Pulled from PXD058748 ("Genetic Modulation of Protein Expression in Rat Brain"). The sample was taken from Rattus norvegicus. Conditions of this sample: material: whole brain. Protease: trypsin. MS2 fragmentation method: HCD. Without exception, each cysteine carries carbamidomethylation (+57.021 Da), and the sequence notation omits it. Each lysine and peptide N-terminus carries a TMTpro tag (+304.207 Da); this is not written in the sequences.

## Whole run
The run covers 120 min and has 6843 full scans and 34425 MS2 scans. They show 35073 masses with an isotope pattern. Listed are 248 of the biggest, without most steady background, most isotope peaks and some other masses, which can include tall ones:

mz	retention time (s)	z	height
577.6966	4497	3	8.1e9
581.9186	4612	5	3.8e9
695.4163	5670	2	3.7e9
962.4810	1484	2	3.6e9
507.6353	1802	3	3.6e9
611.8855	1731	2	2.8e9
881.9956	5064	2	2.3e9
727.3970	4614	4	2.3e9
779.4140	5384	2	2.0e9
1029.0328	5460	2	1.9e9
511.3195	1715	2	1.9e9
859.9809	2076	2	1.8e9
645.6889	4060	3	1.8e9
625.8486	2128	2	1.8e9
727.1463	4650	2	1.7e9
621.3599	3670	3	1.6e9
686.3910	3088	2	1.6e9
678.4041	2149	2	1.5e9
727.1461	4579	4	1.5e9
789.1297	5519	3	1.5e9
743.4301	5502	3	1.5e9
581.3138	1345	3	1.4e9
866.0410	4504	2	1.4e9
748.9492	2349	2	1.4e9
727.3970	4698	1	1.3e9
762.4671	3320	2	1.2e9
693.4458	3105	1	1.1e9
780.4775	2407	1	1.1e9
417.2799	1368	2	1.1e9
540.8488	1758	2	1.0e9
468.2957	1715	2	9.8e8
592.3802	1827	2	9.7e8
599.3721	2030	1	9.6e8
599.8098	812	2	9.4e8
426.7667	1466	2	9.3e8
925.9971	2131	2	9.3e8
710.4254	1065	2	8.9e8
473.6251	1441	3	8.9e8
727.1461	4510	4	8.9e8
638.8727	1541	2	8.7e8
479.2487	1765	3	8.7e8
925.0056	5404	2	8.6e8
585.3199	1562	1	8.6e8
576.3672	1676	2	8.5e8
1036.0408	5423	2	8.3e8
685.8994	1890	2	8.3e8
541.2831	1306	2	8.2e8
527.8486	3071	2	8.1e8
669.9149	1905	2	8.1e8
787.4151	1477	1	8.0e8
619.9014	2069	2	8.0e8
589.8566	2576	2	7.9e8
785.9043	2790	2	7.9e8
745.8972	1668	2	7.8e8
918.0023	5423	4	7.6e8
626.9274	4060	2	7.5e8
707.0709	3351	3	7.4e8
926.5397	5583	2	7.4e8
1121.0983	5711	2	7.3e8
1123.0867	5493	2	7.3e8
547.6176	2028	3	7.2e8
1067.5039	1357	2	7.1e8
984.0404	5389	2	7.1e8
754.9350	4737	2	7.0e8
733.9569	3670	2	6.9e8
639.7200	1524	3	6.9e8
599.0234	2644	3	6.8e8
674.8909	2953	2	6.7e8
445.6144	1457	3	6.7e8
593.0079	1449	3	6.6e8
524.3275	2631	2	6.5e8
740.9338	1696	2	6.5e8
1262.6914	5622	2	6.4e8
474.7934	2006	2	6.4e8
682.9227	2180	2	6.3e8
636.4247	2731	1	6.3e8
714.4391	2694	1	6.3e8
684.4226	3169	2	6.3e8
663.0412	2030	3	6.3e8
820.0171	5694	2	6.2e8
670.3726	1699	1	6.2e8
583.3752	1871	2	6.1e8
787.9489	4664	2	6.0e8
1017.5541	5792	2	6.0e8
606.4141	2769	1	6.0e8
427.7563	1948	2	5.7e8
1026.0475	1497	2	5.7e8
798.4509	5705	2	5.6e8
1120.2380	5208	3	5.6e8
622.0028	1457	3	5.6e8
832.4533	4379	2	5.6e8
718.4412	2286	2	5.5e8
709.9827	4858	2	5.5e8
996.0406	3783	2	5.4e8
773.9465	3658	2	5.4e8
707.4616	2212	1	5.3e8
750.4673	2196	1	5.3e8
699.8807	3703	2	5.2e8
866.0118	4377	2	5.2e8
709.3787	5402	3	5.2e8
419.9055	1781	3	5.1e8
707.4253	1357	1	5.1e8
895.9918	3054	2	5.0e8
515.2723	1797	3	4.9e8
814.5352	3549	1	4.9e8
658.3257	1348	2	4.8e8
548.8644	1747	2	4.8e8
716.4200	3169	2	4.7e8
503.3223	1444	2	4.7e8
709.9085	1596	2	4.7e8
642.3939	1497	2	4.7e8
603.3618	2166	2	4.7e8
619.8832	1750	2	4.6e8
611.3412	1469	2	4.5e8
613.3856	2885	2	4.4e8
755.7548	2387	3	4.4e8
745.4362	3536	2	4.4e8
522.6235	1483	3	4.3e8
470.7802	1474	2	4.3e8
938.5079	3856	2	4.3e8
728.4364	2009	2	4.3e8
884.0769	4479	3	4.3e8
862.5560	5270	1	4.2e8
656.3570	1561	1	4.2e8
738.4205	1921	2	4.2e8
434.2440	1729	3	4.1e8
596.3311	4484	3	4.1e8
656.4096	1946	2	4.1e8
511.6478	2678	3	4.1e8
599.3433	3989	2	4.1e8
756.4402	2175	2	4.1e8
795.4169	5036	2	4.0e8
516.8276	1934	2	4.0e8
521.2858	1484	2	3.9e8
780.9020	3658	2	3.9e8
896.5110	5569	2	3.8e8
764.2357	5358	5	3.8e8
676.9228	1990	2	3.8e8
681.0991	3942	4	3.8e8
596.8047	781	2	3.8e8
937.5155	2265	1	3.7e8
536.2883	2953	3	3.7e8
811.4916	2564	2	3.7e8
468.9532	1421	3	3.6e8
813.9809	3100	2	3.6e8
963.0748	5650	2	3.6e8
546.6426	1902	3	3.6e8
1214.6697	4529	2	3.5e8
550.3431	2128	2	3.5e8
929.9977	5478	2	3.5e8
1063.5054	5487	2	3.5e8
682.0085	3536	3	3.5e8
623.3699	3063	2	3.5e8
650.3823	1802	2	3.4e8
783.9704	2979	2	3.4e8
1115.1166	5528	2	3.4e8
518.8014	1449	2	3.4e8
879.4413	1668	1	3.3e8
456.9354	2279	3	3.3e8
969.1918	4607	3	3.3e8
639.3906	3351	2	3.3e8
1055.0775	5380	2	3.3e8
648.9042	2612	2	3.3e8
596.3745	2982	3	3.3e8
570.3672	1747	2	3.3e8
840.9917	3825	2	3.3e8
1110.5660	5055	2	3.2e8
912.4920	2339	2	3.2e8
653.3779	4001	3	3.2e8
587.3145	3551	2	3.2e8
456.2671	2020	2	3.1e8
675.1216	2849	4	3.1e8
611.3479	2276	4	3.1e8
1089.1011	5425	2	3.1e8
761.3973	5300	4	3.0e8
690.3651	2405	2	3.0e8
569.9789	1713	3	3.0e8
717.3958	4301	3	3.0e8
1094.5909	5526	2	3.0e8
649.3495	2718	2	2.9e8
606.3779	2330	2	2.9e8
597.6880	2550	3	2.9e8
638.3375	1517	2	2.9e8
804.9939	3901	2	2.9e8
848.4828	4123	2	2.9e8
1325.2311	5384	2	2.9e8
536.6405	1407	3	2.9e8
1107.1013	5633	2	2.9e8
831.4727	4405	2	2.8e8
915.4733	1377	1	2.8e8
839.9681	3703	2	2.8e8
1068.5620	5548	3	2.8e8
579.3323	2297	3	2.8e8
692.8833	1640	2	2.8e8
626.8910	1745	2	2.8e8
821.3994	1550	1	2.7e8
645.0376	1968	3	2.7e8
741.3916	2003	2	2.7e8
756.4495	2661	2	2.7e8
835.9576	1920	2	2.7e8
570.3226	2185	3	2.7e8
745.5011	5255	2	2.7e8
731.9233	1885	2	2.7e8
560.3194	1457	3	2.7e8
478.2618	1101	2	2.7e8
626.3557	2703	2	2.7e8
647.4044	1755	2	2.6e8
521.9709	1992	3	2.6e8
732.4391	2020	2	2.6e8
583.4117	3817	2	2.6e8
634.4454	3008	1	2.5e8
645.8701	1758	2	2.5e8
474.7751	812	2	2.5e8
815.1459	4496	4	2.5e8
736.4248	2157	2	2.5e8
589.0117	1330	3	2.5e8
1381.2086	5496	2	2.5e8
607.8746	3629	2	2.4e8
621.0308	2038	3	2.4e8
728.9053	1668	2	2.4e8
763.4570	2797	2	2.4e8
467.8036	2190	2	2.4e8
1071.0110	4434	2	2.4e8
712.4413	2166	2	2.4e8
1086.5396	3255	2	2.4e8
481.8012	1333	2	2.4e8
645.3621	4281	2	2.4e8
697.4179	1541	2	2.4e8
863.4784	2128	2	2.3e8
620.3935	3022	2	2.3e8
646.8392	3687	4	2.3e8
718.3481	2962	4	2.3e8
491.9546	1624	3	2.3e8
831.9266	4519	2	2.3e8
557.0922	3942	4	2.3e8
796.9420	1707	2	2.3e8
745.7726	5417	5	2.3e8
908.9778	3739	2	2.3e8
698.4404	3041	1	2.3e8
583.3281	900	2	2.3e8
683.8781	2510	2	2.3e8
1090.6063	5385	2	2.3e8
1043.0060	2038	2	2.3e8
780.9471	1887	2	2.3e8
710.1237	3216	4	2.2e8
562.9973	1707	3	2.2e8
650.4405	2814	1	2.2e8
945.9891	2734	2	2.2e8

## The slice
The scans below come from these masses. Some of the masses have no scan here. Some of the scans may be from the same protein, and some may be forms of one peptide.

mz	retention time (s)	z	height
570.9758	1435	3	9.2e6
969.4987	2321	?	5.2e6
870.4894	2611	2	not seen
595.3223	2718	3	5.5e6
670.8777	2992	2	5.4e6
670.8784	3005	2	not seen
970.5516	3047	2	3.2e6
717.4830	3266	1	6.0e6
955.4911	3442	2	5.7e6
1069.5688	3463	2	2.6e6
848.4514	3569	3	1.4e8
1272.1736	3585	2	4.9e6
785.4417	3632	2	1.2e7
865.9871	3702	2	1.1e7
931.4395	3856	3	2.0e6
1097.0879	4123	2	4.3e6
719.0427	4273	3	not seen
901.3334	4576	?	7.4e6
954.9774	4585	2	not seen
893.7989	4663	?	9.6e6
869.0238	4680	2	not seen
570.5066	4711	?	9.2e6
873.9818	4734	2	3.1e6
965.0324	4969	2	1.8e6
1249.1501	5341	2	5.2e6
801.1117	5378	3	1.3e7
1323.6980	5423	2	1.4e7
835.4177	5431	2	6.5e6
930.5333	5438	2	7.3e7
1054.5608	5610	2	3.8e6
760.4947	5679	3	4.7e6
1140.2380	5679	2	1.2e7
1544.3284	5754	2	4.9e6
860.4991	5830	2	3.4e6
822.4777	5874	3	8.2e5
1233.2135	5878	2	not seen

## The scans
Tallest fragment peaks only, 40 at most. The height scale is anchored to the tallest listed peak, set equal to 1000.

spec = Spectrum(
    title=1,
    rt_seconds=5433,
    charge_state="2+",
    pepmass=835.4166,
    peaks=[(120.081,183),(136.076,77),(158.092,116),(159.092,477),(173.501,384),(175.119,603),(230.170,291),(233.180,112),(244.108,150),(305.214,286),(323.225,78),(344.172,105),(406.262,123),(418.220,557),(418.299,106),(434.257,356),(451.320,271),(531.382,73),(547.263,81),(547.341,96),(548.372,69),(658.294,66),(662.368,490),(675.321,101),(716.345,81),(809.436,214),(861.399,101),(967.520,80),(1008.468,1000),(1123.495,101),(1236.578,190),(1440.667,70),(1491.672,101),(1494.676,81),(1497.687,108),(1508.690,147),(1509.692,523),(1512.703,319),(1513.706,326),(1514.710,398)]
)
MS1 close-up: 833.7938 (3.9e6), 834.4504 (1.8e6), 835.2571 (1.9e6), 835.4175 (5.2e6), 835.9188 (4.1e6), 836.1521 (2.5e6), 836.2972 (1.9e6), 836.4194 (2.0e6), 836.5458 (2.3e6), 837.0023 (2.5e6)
Candidate: ELDFWQEGWR
Posterior probability: 0.99
Alternative assignments: none
Explained peaks:
120.081  imm. F
158.092  y(1)-NH3
159.092  imm. W
175.119  y(1)
244.108  int(GW)
305.214  cleaved tag
344.172  y(2)-NH3
406.262  a(1)
418.220  y(3)
434.257  b(1)
547.263  y(4)
547.341  b(2)
658.294  y(5)-NH3
662.368  b(3)
675.321  y(5)
809.436  b(4)
861.399  y(6)
1008.468  y(7)
1123.495  y(8)
1236.578  y(9)

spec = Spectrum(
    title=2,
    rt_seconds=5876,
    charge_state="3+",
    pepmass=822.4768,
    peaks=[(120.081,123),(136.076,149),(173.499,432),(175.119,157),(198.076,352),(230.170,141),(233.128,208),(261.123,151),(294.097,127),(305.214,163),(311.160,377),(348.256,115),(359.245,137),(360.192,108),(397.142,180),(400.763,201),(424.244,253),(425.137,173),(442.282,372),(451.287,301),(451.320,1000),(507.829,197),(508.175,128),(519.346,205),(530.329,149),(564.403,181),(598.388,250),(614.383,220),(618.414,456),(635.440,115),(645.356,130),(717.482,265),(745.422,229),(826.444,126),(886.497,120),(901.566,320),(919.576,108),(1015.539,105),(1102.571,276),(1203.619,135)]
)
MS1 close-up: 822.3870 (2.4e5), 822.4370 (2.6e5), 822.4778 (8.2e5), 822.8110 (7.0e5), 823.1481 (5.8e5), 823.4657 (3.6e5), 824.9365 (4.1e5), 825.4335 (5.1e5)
Candidate: TIVVTTILESPYVMYK
Posterior probability: 0.90
Alternative assignments: none
Explained peaks:
136.076  imm. Y
305.214  cleaved tag
360.192  int(PYV)
451.320  y(1)
519.346  b(2)
614.383  y(2)
618.414  b(3)
717.482  b(4)
745.422  y(3)
901.566  b(6)-H2O
919.576  b(6)

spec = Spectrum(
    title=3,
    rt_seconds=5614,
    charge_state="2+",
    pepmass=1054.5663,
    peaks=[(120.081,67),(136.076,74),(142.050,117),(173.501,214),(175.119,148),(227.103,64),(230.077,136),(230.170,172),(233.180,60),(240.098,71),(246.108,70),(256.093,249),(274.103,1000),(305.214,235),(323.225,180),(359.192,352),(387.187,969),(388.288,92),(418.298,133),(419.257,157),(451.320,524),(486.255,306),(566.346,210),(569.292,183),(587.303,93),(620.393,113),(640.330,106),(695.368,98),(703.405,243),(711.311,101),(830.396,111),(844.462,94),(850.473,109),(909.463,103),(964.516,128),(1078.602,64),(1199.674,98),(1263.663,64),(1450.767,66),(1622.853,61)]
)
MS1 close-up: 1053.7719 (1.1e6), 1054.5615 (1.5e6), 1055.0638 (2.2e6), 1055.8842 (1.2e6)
Candidate: NFEVDLLEIGGSQNLR
Posterior probability: 0.90
Alternative assignments: none
Explained peaks:
120.081  imm. F
175.119  y(1)
305.214  cleaved tag
419.257  b(1)
695.368  b(3)
844.462  y(8)
909.463  b(5)
1199.674  y(11)

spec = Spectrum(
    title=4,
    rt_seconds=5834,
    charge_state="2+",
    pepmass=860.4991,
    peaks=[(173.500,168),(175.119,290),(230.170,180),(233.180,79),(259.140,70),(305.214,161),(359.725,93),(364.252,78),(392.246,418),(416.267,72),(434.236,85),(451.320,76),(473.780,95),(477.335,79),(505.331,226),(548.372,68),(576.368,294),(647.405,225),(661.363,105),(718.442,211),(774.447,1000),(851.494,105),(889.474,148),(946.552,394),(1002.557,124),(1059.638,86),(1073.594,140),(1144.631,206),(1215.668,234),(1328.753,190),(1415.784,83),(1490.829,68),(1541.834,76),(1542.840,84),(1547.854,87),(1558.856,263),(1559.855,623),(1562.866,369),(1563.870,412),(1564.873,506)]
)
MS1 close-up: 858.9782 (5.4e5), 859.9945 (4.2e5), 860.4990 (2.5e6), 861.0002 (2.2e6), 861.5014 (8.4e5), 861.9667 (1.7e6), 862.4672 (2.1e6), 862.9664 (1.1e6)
Candidate: SLAAALDILNSATR
Posterior probability: 0.99
Alternative assignments: none
Explained peaks:
175.119  y(1)
259.140  y(2)-NH3
305.214  cleaved tag
364.252  a(1)
392.246  b(1)
434.236  y(4)
477.335  a(2)
505.331  b(2)
548.372  a(3)
576.368  b(3)
647.405  b(4)
661.363  y(6)
718.442  b(5)
774.447  y(7)
851.494  parent-H2O^2
889.474  y(8)
946.552  b(7)
1002.557  y(9)
1059.638  b(8)
1073.594  y(10)
1144.631  y(11)
1215.668  y(12)
1328.753  y(13)

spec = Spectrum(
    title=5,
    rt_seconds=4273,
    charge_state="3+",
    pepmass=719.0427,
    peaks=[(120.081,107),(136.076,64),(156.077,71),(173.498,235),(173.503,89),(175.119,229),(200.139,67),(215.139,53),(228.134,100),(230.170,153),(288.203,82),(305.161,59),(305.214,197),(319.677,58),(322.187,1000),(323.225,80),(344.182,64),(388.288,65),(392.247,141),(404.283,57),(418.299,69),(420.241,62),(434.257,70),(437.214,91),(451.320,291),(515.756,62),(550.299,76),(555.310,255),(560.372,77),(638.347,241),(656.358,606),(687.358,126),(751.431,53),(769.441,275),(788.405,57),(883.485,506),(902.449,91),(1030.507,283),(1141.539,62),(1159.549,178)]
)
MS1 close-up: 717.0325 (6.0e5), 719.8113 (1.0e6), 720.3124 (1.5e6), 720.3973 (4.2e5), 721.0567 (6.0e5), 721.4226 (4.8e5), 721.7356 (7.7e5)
Candidate: SYTLNIEGANTHLDFR
Posterior probability: 0.99
Alternative assignments: none
Explained peaks:
120.081  imm. F
136.076  imm. Y
175.119  y(1)
200.139  int(LN-CO)
215.139  int(TL)
228.134  int(LN)
305.161  y(2)-NH3
305.214  cleaved tag
322.187  y(2)
344.182  y(5)^2
392.247  b(1)
437.214  y(3)
515.756  y(9)^2
550.299  y(4)
555.310  b(2)
638.347  b(3)-H2O
656.358  b(3)
687.358  y(5)
751.431  b(4)-H2O
769.441  b(4)
788.405  y(6)
883.485  b(5)
902.449  y(7)
1030.507  y(9)
1141.539  y(10)-H2O
1159.549  y(10)

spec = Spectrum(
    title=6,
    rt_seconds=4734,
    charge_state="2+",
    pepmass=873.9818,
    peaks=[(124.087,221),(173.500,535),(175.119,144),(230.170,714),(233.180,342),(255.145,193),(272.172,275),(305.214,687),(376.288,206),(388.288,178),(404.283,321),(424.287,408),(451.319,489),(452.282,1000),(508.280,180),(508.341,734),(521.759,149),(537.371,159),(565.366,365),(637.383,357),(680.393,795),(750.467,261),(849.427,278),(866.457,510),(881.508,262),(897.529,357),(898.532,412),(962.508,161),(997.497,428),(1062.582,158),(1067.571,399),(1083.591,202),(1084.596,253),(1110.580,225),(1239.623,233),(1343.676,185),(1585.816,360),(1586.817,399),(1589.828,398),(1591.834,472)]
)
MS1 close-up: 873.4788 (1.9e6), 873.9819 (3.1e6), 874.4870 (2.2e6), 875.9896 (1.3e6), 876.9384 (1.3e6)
Candidate: FIDGEMLEGK
Posterior probability: 0.99
Alternative assignments: none
Explained peaks:
305.214  cleaved tag
424.287  a(1)
451.319  y(1)
452.282  b(1)
508.341  y(2)
537.371  a(2)
565.366  b(2)
637.383  y(3)
680.393  b(3)
750.467  y(4)
866.457  b(5)
881.508  y(5)
997.497  b(6)
1067.571  y(7)
1110.580  b(7)
1239.623  b(8)

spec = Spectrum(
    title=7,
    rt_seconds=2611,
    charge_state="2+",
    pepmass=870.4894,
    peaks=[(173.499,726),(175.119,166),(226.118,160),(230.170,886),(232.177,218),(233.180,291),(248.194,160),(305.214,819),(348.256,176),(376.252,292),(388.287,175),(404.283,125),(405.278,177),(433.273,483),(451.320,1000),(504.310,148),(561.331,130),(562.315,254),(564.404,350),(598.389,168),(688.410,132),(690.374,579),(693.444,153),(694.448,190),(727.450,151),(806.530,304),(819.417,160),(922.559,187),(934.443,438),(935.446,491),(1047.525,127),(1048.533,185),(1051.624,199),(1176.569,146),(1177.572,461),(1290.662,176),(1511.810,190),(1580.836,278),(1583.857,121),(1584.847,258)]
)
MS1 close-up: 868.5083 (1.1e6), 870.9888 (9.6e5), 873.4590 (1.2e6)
Candidate: QEQEDLELK
Posterior probability: 0.99
Alternative assignments: none
Explained peaks:
305.214  cleaved tag
405.278  a(1)
433.273  b(1)
451.320  y(1)
562.315  b(2)
564.404  y(2)
690.374  b(3)
693.444  y(3)
806.530  y(4)
819.417  b(4)
934.443  b(5)
935.446  b(5) iso1
1047.525  b(6)
1176.569  b(7)
1290.662  y(8)-NH3

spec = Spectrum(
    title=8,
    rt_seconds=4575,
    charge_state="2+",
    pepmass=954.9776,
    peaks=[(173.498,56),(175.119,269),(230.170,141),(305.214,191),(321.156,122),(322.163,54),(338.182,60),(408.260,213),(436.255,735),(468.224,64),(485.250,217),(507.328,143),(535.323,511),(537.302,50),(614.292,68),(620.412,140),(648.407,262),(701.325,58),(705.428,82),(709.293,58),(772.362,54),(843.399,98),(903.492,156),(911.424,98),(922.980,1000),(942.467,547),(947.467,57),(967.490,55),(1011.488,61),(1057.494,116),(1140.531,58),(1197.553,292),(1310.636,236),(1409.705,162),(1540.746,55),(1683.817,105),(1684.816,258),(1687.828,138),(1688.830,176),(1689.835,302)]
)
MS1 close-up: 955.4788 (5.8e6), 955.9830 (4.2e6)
Candidate: MVIGM[Oxidation]DVAASEFYR
Posterior probability: 0.99
Alternative assignments: none
Explained peaks:
175.119  y(1)
305.214  cleaved tag
321.156  y(2)-NH3
338.182  y(2)
408.260  a(1)
436.255  b(1)
468.224  y(3)-NH3
485.250  y(3)
507.328  a(2)
535.323  b(2)
614.292  y(4)
620.412  a(3)
648.407  b(3)
701.325  y(5)
705.428  b(4)
772.362  y(6)
843.399  y(7)
903.492  b(6)-CH4SO
922.980  parent-CH4SO^2
942.467  y(8)
967.490  b(6)
1057.494  y(9)
1140.531  y(10)-CH4SO
1197.553  y(11)-CH4SO
1310.636  y(12)-CH4SO
1409.705  y(13)-CH4SO

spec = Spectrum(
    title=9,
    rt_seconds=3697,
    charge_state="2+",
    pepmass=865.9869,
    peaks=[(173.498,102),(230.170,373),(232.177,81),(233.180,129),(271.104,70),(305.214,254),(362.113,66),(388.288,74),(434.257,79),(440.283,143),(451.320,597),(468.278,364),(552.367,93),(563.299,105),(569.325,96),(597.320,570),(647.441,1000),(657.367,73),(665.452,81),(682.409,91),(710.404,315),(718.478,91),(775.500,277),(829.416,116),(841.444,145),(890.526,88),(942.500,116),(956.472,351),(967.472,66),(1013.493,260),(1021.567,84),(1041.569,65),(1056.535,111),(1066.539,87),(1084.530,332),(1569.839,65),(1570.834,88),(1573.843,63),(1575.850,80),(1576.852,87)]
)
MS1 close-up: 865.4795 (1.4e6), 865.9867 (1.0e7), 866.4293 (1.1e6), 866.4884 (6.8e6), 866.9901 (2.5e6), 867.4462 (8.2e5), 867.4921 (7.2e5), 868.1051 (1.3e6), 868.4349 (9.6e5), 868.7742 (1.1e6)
Candidate: YEIMDGAPVK
Posterior probability: 0.99
Alternative assignments: none
Explained peaks:
305.214  cleaved tag
440.283  a(1)
451.320  y(1)
468.278  b(1)
569.325  a(2)
597.320  b(2)
647.441  y(3)
682.409  a(3)
710.404  b(3)
718.478  y(4)
775.500  y(5)
841.444  b(4)
890.526  y(6)
956.472  b(5)
1013.493  b(6)
1021.567  y(7)
1056.535  a(7)
1084.530  b(7)

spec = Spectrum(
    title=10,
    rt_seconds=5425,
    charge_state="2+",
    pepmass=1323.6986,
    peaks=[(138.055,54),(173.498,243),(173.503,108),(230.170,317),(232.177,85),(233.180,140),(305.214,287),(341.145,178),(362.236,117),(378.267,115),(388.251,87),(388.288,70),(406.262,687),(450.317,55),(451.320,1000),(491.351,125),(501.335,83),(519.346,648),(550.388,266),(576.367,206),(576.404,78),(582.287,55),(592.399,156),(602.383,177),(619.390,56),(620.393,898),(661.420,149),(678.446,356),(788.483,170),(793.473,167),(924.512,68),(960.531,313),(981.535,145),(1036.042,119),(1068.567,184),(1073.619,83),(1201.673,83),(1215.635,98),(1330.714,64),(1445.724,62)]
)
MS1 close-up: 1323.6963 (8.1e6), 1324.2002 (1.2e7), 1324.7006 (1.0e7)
Candidate: TLTPAGDLQETFSGMDQVK
Posterior probability: 0.99
Alternative assignments: none
Explained peaks:
305.214  cleaved tag
341.145  int(PAGD)
378.267  a(1)
406.262  b(1)
451.320  y(1)
491.351  a(2)
501.335  b(2)-H2O
519.346  b(2)
550.388  y(2)
582.287  int(PAGDLQ)
592.399  a(3)
602.383  b(3)-H2O
620.393  b(3)
661.420  y(3)-NH3
678.446  y(3)
788.483  b(5)
793.473  y(4)
924.512  y(5)
960.531  b(7)
981.535  y(6)
1068.567  y(7)
1073.619  b(8)
1201.673  b(9)
1215.635  y(8)
1330.714  b(10)
1445.724  y(10)

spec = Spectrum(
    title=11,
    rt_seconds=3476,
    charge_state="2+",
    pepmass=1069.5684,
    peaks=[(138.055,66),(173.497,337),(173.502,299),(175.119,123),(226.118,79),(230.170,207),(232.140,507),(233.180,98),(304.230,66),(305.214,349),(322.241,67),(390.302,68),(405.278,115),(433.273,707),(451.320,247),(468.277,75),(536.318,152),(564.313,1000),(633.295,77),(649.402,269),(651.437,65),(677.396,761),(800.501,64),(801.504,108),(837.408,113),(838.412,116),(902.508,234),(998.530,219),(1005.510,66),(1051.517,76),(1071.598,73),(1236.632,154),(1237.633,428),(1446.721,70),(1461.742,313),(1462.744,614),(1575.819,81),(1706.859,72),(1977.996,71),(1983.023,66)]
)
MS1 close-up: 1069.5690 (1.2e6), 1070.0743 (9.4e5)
Candidate: QMLPQPAPPQLSQADGR
Posterior probability: 0.90
Alternative assignments: none
Explained peaks:
175.119  y(1)
226.118  int(PQ)
232.140  y(2)
305.214  cleaved tag
405.278  a(1)
433.273  b(1)
536.318  a(2)
564.313  b(2)
633.295  y(6)
649.402  a(3)
677.396  b(3)
902.508  b(5)
1051.517  y(10)-NH3
1236.632  y(12)
1461.742  y(14)

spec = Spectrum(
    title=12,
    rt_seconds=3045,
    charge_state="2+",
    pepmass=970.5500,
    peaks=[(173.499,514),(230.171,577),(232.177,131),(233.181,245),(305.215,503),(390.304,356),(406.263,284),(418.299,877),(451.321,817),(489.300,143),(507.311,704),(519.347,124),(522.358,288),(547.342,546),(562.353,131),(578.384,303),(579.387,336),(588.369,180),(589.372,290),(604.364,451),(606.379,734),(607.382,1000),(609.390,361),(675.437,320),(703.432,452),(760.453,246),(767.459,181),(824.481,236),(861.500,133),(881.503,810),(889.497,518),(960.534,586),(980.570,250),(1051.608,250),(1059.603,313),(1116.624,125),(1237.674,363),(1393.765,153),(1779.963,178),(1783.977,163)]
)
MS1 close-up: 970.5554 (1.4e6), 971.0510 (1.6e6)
Candidate: LEGVGEAVGGGTSAK
Posterior probability: 0.99
Alternative assignments: none
Explained peaks:
305.215  cleaved tag
390.304  a(1)
418.299  b(1)
451.321  y(1)
519.347  a(2)
522.358  y(2)
547.342  b(2)
604.364  b(3)
609.390  y(3)
675.437  a(4)
703.432  b(4)
760.453  b(5)
767.459  y(5)
824.481  y(6)
861.500  a(6)
881.503  y(7)
889.497  b(6)
960.534  b(7)
980.570  y(8)
1051.608  y(9)
1059.603  b(8)
1116.624  b(9)
1237.674  y(11)
1393.765  y(13)

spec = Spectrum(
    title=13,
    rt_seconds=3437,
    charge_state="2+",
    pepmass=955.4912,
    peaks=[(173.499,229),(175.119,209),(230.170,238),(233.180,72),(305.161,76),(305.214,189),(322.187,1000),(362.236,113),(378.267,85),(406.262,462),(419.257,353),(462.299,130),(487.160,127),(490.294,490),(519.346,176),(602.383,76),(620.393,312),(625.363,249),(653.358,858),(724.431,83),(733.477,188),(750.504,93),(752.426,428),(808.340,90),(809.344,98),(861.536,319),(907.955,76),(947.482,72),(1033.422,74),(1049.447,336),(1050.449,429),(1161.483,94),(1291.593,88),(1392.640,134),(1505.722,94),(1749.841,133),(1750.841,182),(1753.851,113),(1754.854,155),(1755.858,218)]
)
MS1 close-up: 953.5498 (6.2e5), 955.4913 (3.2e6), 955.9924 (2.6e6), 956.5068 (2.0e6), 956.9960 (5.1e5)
Candidate: TITLQPGSPCNDFR
Posterior probability: 0.99
Alternative assignments: none
Explained peaks:
175.119  y(1)
305.161  y(2)-NH3
305.214  cleaved tag
322.187  y(2)
378.267  a(1)
406.262  b(1)
487.160  int(PCND)
519.346  b(2)
602.383  b(3)-H2O
620.393  b(3)
733.477  b(4)
808.340  y(6)
861.536  b(5)
1049.447  y(9)
1050.449  y(9) iso1

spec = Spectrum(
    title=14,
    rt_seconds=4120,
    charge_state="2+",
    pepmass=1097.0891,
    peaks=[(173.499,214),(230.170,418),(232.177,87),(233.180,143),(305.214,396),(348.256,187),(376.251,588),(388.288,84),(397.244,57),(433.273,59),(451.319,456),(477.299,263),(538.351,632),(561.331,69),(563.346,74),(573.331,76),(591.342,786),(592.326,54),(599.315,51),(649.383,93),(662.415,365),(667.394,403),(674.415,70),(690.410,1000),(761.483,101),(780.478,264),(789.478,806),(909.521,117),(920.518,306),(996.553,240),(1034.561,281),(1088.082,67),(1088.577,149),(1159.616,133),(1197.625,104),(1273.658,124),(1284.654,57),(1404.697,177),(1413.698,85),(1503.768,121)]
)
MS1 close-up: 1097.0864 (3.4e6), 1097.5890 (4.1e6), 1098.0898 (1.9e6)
Candidate: ATNVVMNYSEIESK
Posterior probability: 0.99
Alternative assignments: none
Explained peaks:
305.214  cleaved tag
348.256  a(1)
376.251  b(1)
451.319  y(1)
477.299  b(2)
538.351  y(2)
563.346  a(3)
573.331  b(3)-H2O
591.342  b(3)
649.383  y(3)-H2O
662.415  a(4)
667.394  y(3)
690.410  b(4)
761.483  a(5)
780.478  y(4)
789.478  b(5)
909.521  y(5)
920.518  b(6)
996.553  y(6)
1034.561  b(7)
1088.082  parent-H2O^2
1088.577  parent-NH3^2
1159.616  y(7)
1197.625  b(8)
1273.658  y(8)
1284.654  b(9)
1404.697  y(9)
1413.698  b(10)
1503.768  y(10)

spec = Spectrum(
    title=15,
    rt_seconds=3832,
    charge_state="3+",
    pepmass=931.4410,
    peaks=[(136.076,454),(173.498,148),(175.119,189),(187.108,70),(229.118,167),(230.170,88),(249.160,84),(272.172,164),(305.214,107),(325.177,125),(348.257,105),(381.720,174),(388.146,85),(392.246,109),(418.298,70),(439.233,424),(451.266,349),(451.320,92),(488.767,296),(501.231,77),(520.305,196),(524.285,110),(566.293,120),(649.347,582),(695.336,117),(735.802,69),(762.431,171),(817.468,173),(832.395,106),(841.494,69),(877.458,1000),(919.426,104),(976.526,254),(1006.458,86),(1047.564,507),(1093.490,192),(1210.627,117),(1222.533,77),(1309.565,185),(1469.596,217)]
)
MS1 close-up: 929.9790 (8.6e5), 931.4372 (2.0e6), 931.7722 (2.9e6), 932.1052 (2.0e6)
Candidate: SQEIDVAYICSESSSHEDYIR
Posterior probability: 0.99
Alternative assignments: none
Explained peaks:
136.076  imm. Y
175.119  y(1)
229.118  int(ID)
305.214  cleaved tag
392.246  b(1)
451.266  y(3)
520.305  b(2)
566.293  y(4)
649.347  b(3)
695.336  y(5)
762.431  b(4)
832.395  y(6)
877.458  b(5)
919.426  y(7)
976.526  b(6)
1006.458  y(8)
1047.564  b(7)
1093.490  y(9)
1210.627  b(8)
1222.533  y(10)
1309.565  y(11)
1469.596  y(12)

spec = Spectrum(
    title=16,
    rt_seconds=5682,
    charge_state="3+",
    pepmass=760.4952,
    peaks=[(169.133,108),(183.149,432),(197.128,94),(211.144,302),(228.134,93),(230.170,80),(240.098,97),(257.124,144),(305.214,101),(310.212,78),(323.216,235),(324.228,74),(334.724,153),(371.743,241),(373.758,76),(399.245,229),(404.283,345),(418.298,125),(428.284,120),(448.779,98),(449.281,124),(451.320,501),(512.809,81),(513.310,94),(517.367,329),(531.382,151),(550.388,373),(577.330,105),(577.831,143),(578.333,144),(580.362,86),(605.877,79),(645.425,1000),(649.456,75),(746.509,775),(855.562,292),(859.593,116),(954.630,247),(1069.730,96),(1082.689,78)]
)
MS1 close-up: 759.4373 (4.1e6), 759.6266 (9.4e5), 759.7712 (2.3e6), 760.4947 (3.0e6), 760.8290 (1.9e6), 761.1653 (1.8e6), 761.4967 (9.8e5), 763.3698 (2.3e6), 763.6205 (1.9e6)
Candidate: VIQPLVQQPILPVVK
Posterior probability: 0.99
Alternative assignments: none
Explained peaks:
169.133  int(PV-CO)
183.149  int(PL-CO)
197.128  int(PV)
211.144  int(PL)
228.134  int(VQ)
257.124  int(QQ)
305.214  cleaved tag
310.212  int(PLV)
324.228  int(PIL)
373.758  y(4)^2
404.283  b(1)
451.320  y(1)
517.367  b(2)
550.388  y(2)
645.425  b(3)
649.456  y(3)
746.509  y(4)
855.562  b(5)
859.593  y(5)
954.630  b(6)
1069.730  y(7)
1082.689  b(7)

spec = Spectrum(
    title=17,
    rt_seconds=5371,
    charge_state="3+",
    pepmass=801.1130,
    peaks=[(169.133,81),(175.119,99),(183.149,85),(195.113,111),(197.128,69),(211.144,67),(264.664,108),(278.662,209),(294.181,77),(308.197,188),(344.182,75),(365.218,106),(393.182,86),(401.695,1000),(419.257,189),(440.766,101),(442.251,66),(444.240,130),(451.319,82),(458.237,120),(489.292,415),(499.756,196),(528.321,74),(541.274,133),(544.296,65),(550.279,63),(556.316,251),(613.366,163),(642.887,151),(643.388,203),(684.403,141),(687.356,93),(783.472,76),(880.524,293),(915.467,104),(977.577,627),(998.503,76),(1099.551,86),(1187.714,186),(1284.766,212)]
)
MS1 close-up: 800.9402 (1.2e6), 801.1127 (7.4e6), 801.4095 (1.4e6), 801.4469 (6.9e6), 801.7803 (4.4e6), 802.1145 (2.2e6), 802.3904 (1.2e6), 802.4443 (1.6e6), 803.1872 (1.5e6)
Candidate: NHMDITTPPLPPVAPEVLR
Posterior probability: 0.99
Alternative assignments: none
Explained peaks:
169.133  int(PV-CO)
175.119  y(1)
183.149  int(PL-CO)
195.113  int(PP)
197.128  int(PV)
211.144  int(PL)
278.662  b(2)^2
294.181  int(PPV)
308.197  int(PPL)
344.182  b(3)^2
365.218  int(PPVA)
393.182  b(4)-NH3^2
401.695  b(4)^2
419.257  b(1)
440.766  y(8)^2
458.237  b(5)^2
489.292  y(9)^2
499.756  b(6)-H2O^2
528.321  a(2)
550.279  b(7)-H2O^2
556.316  b(2)
613.366  y(5)
642.887  y(12)^2
643.388  y(12)^2 iso1
684.403  y(6)
687.356  b(3)
783.472  y(7)
880.524  y(8)
915.467  b(5)
977.577  y(9)
998.503  b(6)-H2O
1099.551  b(7)-H2O
1187.714  y(11)
1284.766  y(12)

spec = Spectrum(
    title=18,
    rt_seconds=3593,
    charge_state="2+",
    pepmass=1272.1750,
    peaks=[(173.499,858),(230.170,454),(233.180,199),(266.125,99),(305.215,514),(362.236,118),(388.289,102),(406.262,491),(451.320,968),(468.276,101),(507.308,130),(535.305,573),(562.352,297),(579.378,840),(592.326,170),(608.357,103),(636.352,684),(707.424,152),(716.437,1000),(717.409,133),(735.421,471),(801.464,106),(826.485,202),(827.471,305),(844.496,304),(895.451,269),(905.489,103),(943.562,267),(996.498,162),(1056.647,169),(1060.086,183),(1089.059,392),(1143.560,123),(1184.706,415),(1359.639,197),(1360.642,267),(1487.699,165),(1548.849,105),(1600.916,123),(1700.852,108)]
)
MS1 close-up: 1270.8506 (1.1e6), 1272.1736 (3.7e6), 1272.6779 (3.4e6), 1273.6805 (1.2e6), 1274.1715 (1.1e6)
Candidate: TETVCTFTDGALVQHQK
Posterior probability: 0.99
Alternative assignments: none
Explained peaks:
266.125  int(QH)
305.215  cleaved tag
406.262  b(1)
451.320  y(1)
507.308  a(2)
535.305  b(2)
562.352  y(2)-NH3
579.378  y(2)
608.357  a(3)
636.352  b(3)
707.424  a(4)
716.437  y(3)
717.409  b(4)-H2O
735.421  b(4)
826.485  y(4)-H2O
827.471  y(4)-NH3
844.496  y(4)
895.451  b(5)
943.562  y(5)
996.498  b(6)
1056.647  y(6)
1143.560  b(7)
1184.706  y(8)
1359.639  b(9)
1360.642  b(9) iso1
1487.699  b(11)

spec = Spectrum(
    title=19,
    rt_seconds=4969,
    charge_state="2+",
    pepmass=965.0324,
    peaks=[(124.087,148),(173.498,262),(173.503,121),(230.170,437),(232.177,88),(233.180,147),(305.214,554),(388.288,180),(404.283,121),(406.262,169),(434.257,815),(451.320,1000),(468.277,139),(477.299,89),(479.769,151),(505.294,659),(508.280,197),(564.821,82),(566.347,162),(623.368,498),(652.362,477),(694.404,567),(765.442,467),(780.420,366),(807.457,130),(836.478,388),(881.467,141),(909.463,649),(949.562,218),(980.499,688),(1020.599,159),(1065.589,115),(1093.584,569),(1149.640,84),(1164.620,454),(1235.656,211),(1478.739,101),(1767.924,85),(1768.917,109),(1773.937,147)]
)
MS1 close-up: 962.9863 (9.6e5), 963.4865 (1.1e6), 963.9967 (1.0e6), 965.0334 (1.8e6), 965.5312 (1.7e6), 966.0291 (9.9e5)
Candidate: EAFQEALAAAGDK
Posterior probability: 0.99
Alternative assignments: none
Explained peaks:
305.214  cleaved tag
406.262  a(1)
434.257  b(1)
451.320  y(1)
477.299  a(2)
505.294  b(2)
566.347  y(2)
623.368  y(3)
652.362  b(3)
694.404  y(4)
765.442  y(5)
780.420  b(4)
836.478  y(6)
881.467  a(5)
909.463  b(5)
949.562  y(7)
980.499  b(6)
1020.599  y(8)
1065.589  a(7)
1093.584  b(7)
1149.640  y(9)
1164.620  b(8)
1235.656  b(9)
1478.739  b(12)

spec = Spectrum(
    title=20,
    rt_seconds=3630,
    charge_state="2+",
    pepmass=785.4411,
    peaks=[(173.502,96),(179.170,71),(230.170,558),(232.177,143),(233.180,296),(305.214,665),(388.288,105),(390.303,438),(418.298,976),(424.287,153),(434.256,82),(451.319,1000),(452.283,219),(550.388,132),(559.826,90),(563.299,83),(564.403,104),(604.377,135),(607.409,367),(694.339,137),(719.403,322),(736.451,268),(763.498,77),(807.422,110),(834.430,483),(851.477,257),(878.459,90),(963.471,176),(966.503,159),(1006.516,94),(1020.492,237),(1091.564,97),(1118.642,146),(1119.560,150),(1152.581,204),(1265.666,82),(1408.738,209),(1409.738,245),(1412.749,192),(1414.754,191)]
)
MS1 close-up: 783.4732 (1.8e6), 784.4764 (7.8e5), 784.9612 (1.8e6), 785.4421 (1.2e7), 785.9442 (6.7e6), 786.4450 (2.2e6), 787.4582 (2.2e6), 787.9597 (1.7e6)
Candidate: LWDDEGVK
Posterior probability: 0.99
Alternative assignments: none
Explained peaks:
305.214  cleaved tag
390.303  a(1)
418.298  b(1)
451.319  y(1)
550.388  y(2)
604.377  b(2)
607.409  y(3)
719.403  b(3)
736.451  y(4)
834.430  b(4)
851.477  y(5)
963.471  b(5)
966.503  y(6)
1020.492  b(6)
1091.564  a(7)
1119.560  b(7)
1152.581  y(7)

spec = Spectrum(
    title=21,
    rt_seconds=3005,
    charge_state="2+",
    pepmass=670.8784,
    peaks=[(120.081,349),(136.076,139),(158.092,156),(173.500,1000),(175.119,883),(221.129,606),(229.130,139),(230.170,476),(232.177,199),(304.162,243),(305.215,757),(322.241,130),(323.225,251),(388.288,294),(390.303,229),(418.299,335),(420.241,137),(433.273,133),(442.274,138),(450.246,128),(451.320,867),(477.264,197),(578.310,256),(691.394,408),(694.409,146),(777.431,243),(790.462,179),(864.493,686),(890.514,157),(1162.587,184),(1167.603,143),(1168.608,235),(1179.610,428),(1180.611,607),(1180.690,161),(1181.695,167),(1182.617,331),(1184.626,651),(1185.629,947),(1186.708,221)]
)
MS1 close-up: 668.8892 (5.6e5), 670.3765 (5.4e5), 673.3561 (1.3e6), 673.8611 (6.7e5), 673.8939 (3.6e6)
Candidate: GDTLVTQFR
Posterior probability: 0.99
Alternative assignments: none
Explained peaks:
120.081  imm. F
158.092  y(1)-NH3
175.119  y(1)
305.215  cleaved tag
450.246  y(3)
477.264  b(2)
578.310  b(3)
691.394  b(4)
790.462  b(5)
864.493  y(7)

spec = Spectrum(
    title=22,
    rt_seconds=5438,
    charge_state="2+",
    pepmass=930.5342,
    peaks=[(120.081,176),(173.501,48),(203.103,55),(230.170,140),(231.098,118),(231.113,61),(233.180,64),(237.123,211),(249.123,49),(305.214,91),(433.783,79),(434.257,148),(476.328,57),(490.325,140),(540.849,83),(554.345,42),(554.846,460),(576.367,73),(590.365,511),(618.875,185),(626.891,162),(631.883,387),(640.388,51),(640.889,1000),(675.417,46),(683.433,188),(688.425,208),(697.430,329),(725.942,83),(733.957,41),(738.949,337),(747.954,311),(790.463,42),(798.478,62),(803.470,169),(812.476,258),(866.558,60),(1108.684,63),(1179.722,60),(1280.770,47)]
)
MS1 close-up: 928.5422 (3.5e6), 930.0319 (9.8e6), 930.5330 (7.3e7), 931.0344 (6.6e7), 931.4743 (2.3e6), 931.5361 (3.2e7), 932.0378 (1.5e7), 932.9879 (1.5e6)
Candidate: EKLEATITEFA
Posterior probability: 0.99
Alternative assignments: none
Explained peaks:
120.081  imm. F
203.103  int(TE-CO)
231.098  int(TE)
237.123  y(2)
305.214  cleaved tag
434.257  b(1)
590.365  b(5)^2
631.883  b(6)-H2O^2
640.889  b(6)^2
688.425  b(7)-H2O^2
697.430  b(7)^2
738.949  b(8)-H2O^2
747.954  b(8)^2
803.470  b(9)-H2O^2
812.476  b(9)^2
866.558  b(2)
1108.684  b(4)
1179.722  b(5)
1280.770  b(6)

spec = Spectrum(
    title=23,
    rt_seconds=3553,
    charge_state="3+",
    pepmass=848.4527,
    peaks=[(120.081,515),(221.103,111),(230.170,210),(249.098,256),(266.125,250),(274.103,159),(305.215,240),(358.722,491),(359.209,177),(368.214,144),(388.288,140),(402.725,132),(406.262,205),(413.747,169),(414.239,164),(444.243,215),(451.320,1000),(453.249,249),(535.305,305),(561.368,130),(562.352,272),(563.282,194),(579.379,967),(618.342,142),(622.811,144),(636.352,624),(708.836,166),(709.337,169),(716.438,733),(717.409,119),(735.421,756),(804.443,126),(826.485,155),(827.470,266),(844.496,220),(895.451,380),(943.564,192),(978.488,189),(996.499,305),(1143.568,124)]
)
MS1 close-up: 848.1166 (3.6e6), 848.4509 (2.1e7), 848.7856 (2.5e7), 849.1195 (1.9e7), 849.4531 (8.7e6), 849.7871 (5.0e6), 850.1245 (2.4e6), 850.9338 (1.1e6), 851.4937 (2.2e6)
The same neutral mass as scan 18, in a different charge state. Shared peaks include scan 18's b(5), b(6), b(7), y(1), y(2), y(3), y(4) and y(5).
Candidate: TETVCTFTDGALVQHQK
Posterior probability: 0.99
Alternative assignments: none
Explained peaks:
120.081  imm. F
266.125  int(QH)
274.103  int(TDG)
305.215  cleaved tag
358.722  y(3)^2
406.262  b(1)
414.239  y(4)-NH3^2
451.320  y(1)
535.305  b(2)
561.368  y(2)-H2O
562.352  y(2)-NH3
579.379  y(2)
618.342  b(3)-H2O
636.352  b(3)
716.438  y(3)
717.409  b(4)-H2O
735.421  b(4)
826.485  y(4)-H2O
827.470  y(4)-NH3
844.496  y(4)
895.451  b(5)
943.564  y(5)
978.488  b(6)-H2O
996.499  b(6)
1143.568  b(7)

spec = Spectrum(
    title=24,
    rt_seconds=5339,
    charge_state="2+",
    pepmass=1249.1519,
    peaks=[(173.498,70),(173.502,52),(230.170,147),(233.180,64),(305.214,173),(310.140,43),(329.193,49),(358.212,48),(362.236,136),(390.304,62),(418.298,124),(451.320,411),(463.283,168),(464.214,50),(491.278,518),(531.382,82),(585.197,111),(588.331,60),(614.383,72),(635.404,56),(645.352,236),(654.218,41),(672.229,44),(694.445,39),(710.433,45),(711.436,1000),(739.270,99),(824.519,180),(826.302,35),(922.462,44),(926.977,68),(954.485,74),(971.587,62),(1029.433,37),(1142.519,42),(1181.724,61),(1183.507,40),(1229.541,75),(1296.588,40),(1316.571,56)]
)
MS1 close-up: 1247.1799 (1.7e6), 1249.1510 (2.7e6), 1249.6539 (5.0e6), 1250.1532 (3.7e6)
Candidate: GEPGPPDCDSPLFLPYK
Posterior probability: 0.99
Alternative assignments: none
Explained peaks:
305.214  cleaved tag
310.140  int(PPD)
358.212  int(PLF)
362.236  b(1)
451.320  y(1)
463.283  a(2)
464.214  int(PGPPD)
491.278  b(2)
585.197  int(PPDCD)
588.331  b(3)
614.383  y(2)
645.352  b(4)
672.229  int(PPDCDS)
711.436  y(3)
824.519  y(4)
926.977  y(13)^2
954.485  b(7)
971.587  y(5)
1181.724  y(7)
1229.541  b(9)
1316.571  b(10)

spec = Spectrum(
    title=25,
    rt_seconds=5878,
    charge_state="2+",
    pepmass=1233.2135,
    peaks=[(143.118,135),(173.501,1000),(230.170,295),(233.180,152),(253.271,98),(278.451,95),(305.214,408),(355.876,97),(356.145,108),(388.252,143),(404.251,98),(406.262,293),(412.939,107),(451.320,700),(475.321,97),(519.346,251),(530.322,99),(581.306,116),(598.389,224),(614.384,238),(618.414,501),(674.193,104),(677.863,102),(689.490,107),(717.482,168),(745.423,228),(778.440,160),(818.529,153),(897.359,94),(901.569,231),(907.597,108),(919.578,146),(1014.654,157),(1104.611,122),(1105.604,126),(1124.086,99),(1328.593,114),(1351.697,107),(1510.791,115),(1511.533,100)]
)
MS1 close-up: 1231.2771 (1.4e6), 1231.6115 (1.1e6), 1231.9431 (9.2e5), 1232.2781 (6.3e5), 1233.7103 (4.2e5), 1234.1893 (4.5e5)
Same neutral mass as scan 2, in a different charge state and at about the same time. Shared peaks include scan 2's b(2), b(3), b(4), b(6), y(1), y(2) and y(3).
Candidate: TIVVTTILESPYVMYK
Posterior probability: 0.99
Alternative assignments: none
Explained peaks:
305.214  cleaved tag
406.262  b(1)
451.320  y(1)
519.346  b(2)
614.384  y(2)
618.414  b(3)
689.490  a(4)
717.482  b(4)
745.423  y(3)
818.529  b(5)
901.569  b(6)-H2O
919.578  b(6)
1014.654  b(7)-H2O
1104.611  y(6)

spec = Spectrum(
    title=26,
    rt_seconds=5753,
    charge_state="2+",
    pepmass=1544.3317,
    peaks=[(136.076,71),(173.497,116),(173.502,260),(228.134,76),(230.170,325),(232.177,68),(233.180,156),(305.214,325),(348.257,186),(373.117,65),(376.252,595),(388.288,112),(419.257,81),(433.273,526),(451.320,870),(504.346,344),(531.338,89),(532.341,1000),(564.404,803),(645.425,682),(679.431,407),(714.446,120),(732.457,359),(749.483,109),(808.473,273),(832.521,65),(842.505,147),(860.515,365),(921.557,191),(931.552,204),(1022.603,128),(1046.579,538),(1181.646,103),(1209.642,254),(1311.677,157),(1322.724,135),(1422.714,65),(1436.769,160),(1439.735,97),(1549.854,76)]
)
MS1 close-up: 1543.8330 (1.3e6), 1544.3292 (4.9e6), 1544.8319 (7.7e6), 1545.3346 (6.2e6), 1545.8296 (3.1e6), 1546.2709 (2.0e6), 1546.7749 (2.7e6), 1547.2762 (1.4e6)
Candidate: AGVLSQADYLNLVQCETLEDLK
Posterior probability: 0.99
Alternative assignments: none
Explained peaks:
136.076  imm. Y
228.134  int(LN)
305.214  cleaved tag
348.257  a(1)
376.252  b(1)
433.273  b(2)
451.320  y(1)
504.346  a(3)
532.341  b(3)
564.404  y(2)
645.425  b(4)
679.431  y(3)
714.446  b(5)-H2O
732.457  b(5)
808.473  y(4)
832.521  a(6)
842.505  b(6)-H2O
860.515  b(6)
921.557  y(5)
931.552  b(7)
1022.603  y(6)
1046.579  b(8)
1181.646  a(9)
1209.642  b(9)
1311.677  y(8)
1322.724  b(10)
1422.714  y(9)-NH3
1436.769  b(11)
1439.735  y(9)
1549.854  b(12)

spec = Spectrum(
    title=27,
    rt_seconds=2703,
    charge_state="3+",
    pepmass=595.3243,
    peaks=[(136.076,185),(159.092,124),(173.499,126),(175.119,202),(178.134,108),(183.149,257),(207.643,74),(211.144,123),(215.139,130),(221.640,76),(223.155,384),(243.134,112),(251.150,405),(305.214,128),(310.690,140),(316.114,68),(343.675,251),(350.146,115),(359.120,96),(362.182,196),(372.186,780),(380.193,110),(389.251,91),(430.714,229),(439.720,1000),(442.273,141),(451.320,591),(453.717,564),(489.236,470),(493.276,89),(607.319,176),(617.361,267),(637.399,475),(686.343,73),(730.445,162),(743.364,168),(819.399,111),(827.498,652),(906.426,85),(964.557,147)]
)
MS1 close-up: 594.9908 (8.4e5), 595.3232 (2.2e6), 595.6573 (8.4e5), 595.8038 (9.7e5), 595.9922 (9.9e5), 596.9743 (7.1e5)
Candidate: HEDGYAAVWK
Posterior probability: 0.99
Alternative assignments: none
Explained peaks:
136.076  imm. Y
159.092  imm. W
221.640  b(1)^2
305.214  cleaved tag
310.690  y(2)-NH3^2
343.675  b(3)^2
372.186  b(4)^2
442.273  b(1)
451.320  y(1)
453.717  b(5)^2
489.236  b(6)^2
637.399  y(2)
686.343  b(3)
743.364  b(4)
906.426  b(5)

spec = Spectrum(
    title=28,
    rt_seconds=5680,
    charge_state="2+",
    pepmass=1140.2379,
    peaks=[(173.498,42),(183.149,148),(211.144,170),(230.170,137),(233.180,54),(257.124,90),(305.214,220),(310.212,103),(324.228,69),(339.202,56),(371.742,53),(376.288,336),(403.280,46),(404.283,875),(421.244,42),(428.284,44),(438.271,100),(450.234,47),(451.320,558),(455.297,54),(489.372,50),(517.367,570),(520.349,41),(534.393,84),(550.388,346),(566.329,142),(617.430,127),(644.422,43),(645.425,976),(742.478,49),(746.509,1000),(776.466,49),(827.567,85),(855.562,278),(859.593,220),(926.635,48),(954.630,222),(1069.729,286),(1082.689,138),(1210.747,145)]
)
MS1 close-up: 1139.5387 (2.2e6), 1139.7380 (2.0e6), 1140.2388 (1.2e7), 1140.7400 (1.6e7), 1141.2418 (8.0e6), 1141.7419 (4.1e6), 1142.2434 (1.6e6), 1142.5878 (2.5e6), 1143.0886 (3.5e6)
The same neutral mass as scan 16, at another charge and at about the same time. Shared peaks include that scan's b(5), b(6), b(7), y(1), y(2), y(4), y(5) and y(7).
Candidate: VIQPLVQQPILPVVK
Posterior probability: 0.99
Alternative assignments: none
Explained peaks:
183.149  int(PL-CO)
211.144  int(PL)
257.124  int(QQ)
305.214  cleaved tag
310.212  int(PLV)
324.228  int(PIL)
339.202  int(IQP)
376.288  a(1)
404.283  b(1)
438.271  int(QPLV)
451.320  y(1)
489.372  a(2)
517.367  b(2)
520.349  int(PILPV)
550.388  y(2)
566.329  int(PLVQQ)
617.430  a(3)
645.425  b(3)
742.478  b(4)
746.509  y(4)
827.567  a(5)
855.562  b(5)
859.593  y(5)
926.635  a(6)
954.630  b(6)
1069.729  y(7)
1082.689  b(7)
1210.747  b(8)

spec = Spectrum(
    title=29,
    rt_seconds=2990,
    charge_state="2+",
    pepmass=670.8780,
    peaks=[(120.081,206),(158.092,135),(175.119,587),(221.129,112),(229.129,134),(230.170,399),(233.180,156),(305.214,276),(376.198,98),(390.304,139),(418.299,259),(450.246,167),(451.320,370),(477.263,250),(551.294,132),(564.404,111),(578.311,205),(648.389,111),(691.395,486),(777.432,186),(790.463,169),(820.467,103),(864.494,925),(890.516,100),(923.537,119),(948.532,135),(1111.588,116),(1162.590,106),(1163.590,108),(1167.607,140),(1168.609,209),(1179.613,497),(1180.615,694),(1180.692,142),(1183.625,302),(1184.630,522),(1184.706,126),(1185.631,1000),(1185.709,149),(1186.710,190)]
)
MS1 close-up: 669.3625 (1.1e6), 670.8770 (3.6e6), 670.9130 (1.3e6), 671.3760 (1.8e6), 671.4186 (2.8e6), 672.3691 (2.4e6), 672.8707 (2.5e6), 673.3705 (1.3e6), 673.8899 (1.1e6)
Same precursor as scan 21 and at about the same time. The peaks in common include scan 21's b(2), b(3), b(4), b(5), y(1), y(3) and y(7).
Candidate: GDTLVTQFR
Posterior probability: 0.99
Alternative assignments: none
Explained peaks:
120.081  imm. F
158.092  y(1)-NH3
175.119  y(1)
305.214  cleaved tag
450.246  y(3)
477.263  b(2)
551.294  y(4)
578.311  b(3)
691.395  b(4)
790.463  b(5)
864.494  y(7)

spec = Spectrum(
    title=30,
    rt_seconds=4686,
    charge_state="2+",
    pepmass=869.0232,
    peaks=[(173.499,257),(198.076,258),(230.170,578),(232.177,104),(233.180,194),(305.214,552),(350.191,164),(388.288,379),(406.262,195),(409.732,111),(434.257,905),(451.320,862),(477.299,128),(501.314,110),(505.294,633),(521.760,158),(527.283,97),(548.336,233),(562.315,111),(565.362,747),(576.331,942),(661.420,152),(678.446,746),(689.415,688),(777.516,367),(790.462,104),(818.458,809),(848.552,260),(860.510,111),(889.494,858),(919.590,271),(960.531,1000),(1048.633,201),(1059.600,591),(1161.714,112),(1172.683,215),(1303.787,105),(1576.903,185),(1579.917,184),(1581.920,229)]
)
Candidate: EAALEAAVLNK
Posterior probability: 0.99
Alternative assignments: none
Explained peaks:
305.214  cleaved tag
406.262  a(1)
434.257  b(1)
451.320  y(1)
477.299  a(2)
505.294  b(2)
548.336  a(3)
565.362  y(2)
576.331  b(3)
661.420  y(3)-NH3
678.446  y(3)
689.415  b(4)
777.516  y(4)
790.462  a(5)
818.458  b(5)
848.552  y(5)
860.510  parent-NH3^2
889.494  b(6)
919.590  y(6)
960.531  b(7)
1048.633  y(7)
1059.600  b(8)
1161.714  y(8)
1172.683  b(9)
1303.787  y(10)

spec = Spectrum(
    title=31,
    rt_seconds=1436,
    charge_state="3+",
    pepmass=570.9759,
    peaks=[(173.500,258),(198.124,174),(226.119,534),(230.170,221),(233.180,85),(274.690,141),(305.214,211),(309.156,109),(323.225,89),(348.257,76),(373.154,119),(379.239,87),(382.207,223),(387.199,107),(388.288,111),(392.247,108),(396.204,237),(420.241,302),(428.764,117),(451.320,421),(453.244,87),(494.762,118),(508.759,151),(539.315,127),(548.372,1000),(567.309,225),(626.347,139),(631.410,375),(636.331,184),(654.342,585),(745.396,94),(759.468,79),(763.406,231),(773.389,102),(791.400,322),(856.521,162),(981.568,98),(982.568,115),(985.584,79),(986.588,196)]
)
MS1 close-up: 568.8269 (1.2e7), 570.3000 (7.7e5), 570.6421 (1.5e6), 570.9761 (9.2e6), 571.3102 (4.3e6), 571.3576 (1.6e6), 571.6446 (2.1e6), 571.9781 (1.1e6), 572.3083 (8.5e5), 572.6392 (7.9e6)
Candidate: DFSHPQM[Oxidation]PK
Posterior probability: 0.99
Alternative assignments: none
Explained peaks:
198.124  int(PQ-CO)
226.119  int(PQ)
274.690  y(2)^2
305.214  cleaved tag
373.154  int(PQM[Oxidation])
382.207  y(7)^3
387.199  b(4)-H2O^2
392.247  a(1)
396.204  b(4)^2
420.241  b(1)
451.320  y(1)
508.759  b(6)^2
539.315  a(2)
548.372  y(2)
567.309  b(2)
626.347  a(3)
631.410  y(3)-CH4SO
636.331  b(3)-H2O
654.342  b(3)
759.468  y(4)-CH4SO
763.406  a(4)
773.389  b(4)-H2O
791.400  b(4)
856.521  y(5)-CH4SO

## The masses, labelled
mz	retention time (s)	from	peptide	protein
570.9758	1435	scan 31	DFSHPQM[Oxidation]PK	Cct5
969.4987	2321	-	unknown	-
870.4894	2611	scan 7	QEQEDLELK	Golga4
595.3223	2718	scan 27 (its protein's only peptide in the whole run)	HEDGYAAVWK	Igdcc4 (rests on one peptide)
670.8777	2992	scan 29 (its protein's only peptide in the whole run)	GDTLVTQFR	Cdhr5 (rests on one peptide)
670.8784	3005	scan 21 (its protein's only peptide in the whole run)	GDTLVTQFR	Cdhr5 (rests on one peptide)
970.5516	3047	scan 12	LEGVGEAVGGGTSAK	Golga4
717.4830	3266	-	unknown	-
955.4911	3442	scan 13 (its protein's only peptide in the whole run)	TITLQPGSPCNDFR	Adam10 (rests on one peptide)
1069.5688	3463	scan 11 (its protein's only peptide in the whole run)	QMLPQPAPPQLSQADGR	Ttbk1 (rests on one peptide)
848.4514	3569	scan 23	TETVCTFTDGALVQHQK	Fabp5
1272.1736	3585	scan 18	TETVCTFTDGALVQHQK	Fabp5
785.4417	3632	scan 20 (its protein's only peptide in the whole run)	LWDDEGVK	Gnal (rests on one peptide)
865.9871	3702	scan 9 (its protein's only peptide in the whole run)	YEIMDGAPVK	Vps26a (rests on one peptide)
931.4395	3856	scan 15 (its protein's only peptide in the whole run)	SQEIDVAYICSESSSHEDYIR	Blvra (rests on one peptide)
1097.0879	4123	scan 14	ATNVVMNYSEIESK	Clint1
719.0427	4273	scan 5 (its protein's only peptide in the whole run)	SYTLNIEGANTHLDFR	Cdh18 (rests on one peptide)
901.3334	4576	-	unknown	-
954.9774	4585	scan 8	MVIGM[Oxidation]DVAASEFYR	Eno2
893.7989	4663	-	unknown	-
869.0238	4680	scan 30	EAALEAAVLNK	Fam120a
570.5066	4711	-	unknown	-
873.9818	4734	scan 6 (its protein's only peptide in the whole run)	FIDGEMLEGK	Setd7 (rests on one peptide)
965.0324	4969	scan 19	EAFQEALAAAGDK	Txn
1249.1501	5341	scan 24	GEPGPPDCDSPLFLPYK	Rrbp1
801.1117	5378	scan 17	NHMDITTPPLPPVAPEVLR	Fam120a
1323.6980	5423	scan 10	TLTPAGDLQETFSGMDQVK	Pitrm1
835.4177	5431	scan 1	ELDFWQEGWR	Pitrm1
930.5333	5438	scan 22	EKLEATITEFA	Txn
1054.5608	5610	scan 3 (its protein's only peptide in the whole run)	NFEVDLLEIGGSQNLR	Arl10 (rests on one peptide)
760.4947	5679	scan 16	VIQPLVQQPILPVVK	Rbm26
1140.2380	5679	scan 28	VIQPLVQQPILPVVK	Rbm26
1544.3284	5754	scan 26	AGVLSQADYLNLVQCETLEDLK	Atp6v0d1
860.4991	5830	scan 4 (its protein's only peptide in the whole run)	SLAAALDILNSATR	Fbxo30 (rests on one peptide)
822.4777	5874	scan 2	TIVVTTILESPYVMYK	Gria3
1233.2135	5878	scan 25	TIVVTTILESPYVMYK	Gria3

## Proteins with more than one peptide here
- Scans 1 and 10: 2 peptides of Presequence protease, mitochondrial (Pitrm1, A0A0G2K6D5). These scans cover residues 173-182 and 728-746 of its 1035 residues.
- Scans 7 and 12: 2 peptides of Golgin subfamily A member 4 (Golga4, Q5U4E6). These scans cover residues 312-326 and 2013-2021 of its 2259 residues.
- Scans 17 and 30: 2 peptides of Family with sequence similarity 120 member A (Fam120a, D4AB03). These scans cover residues 537-555 and 1104-1114 of its 1116 residues.
- Scans 19 and 22: 2 peptides of Thioredoxin (Txn, P11232). These scans cover residues 9-21 and 95-105 of its 105 residues.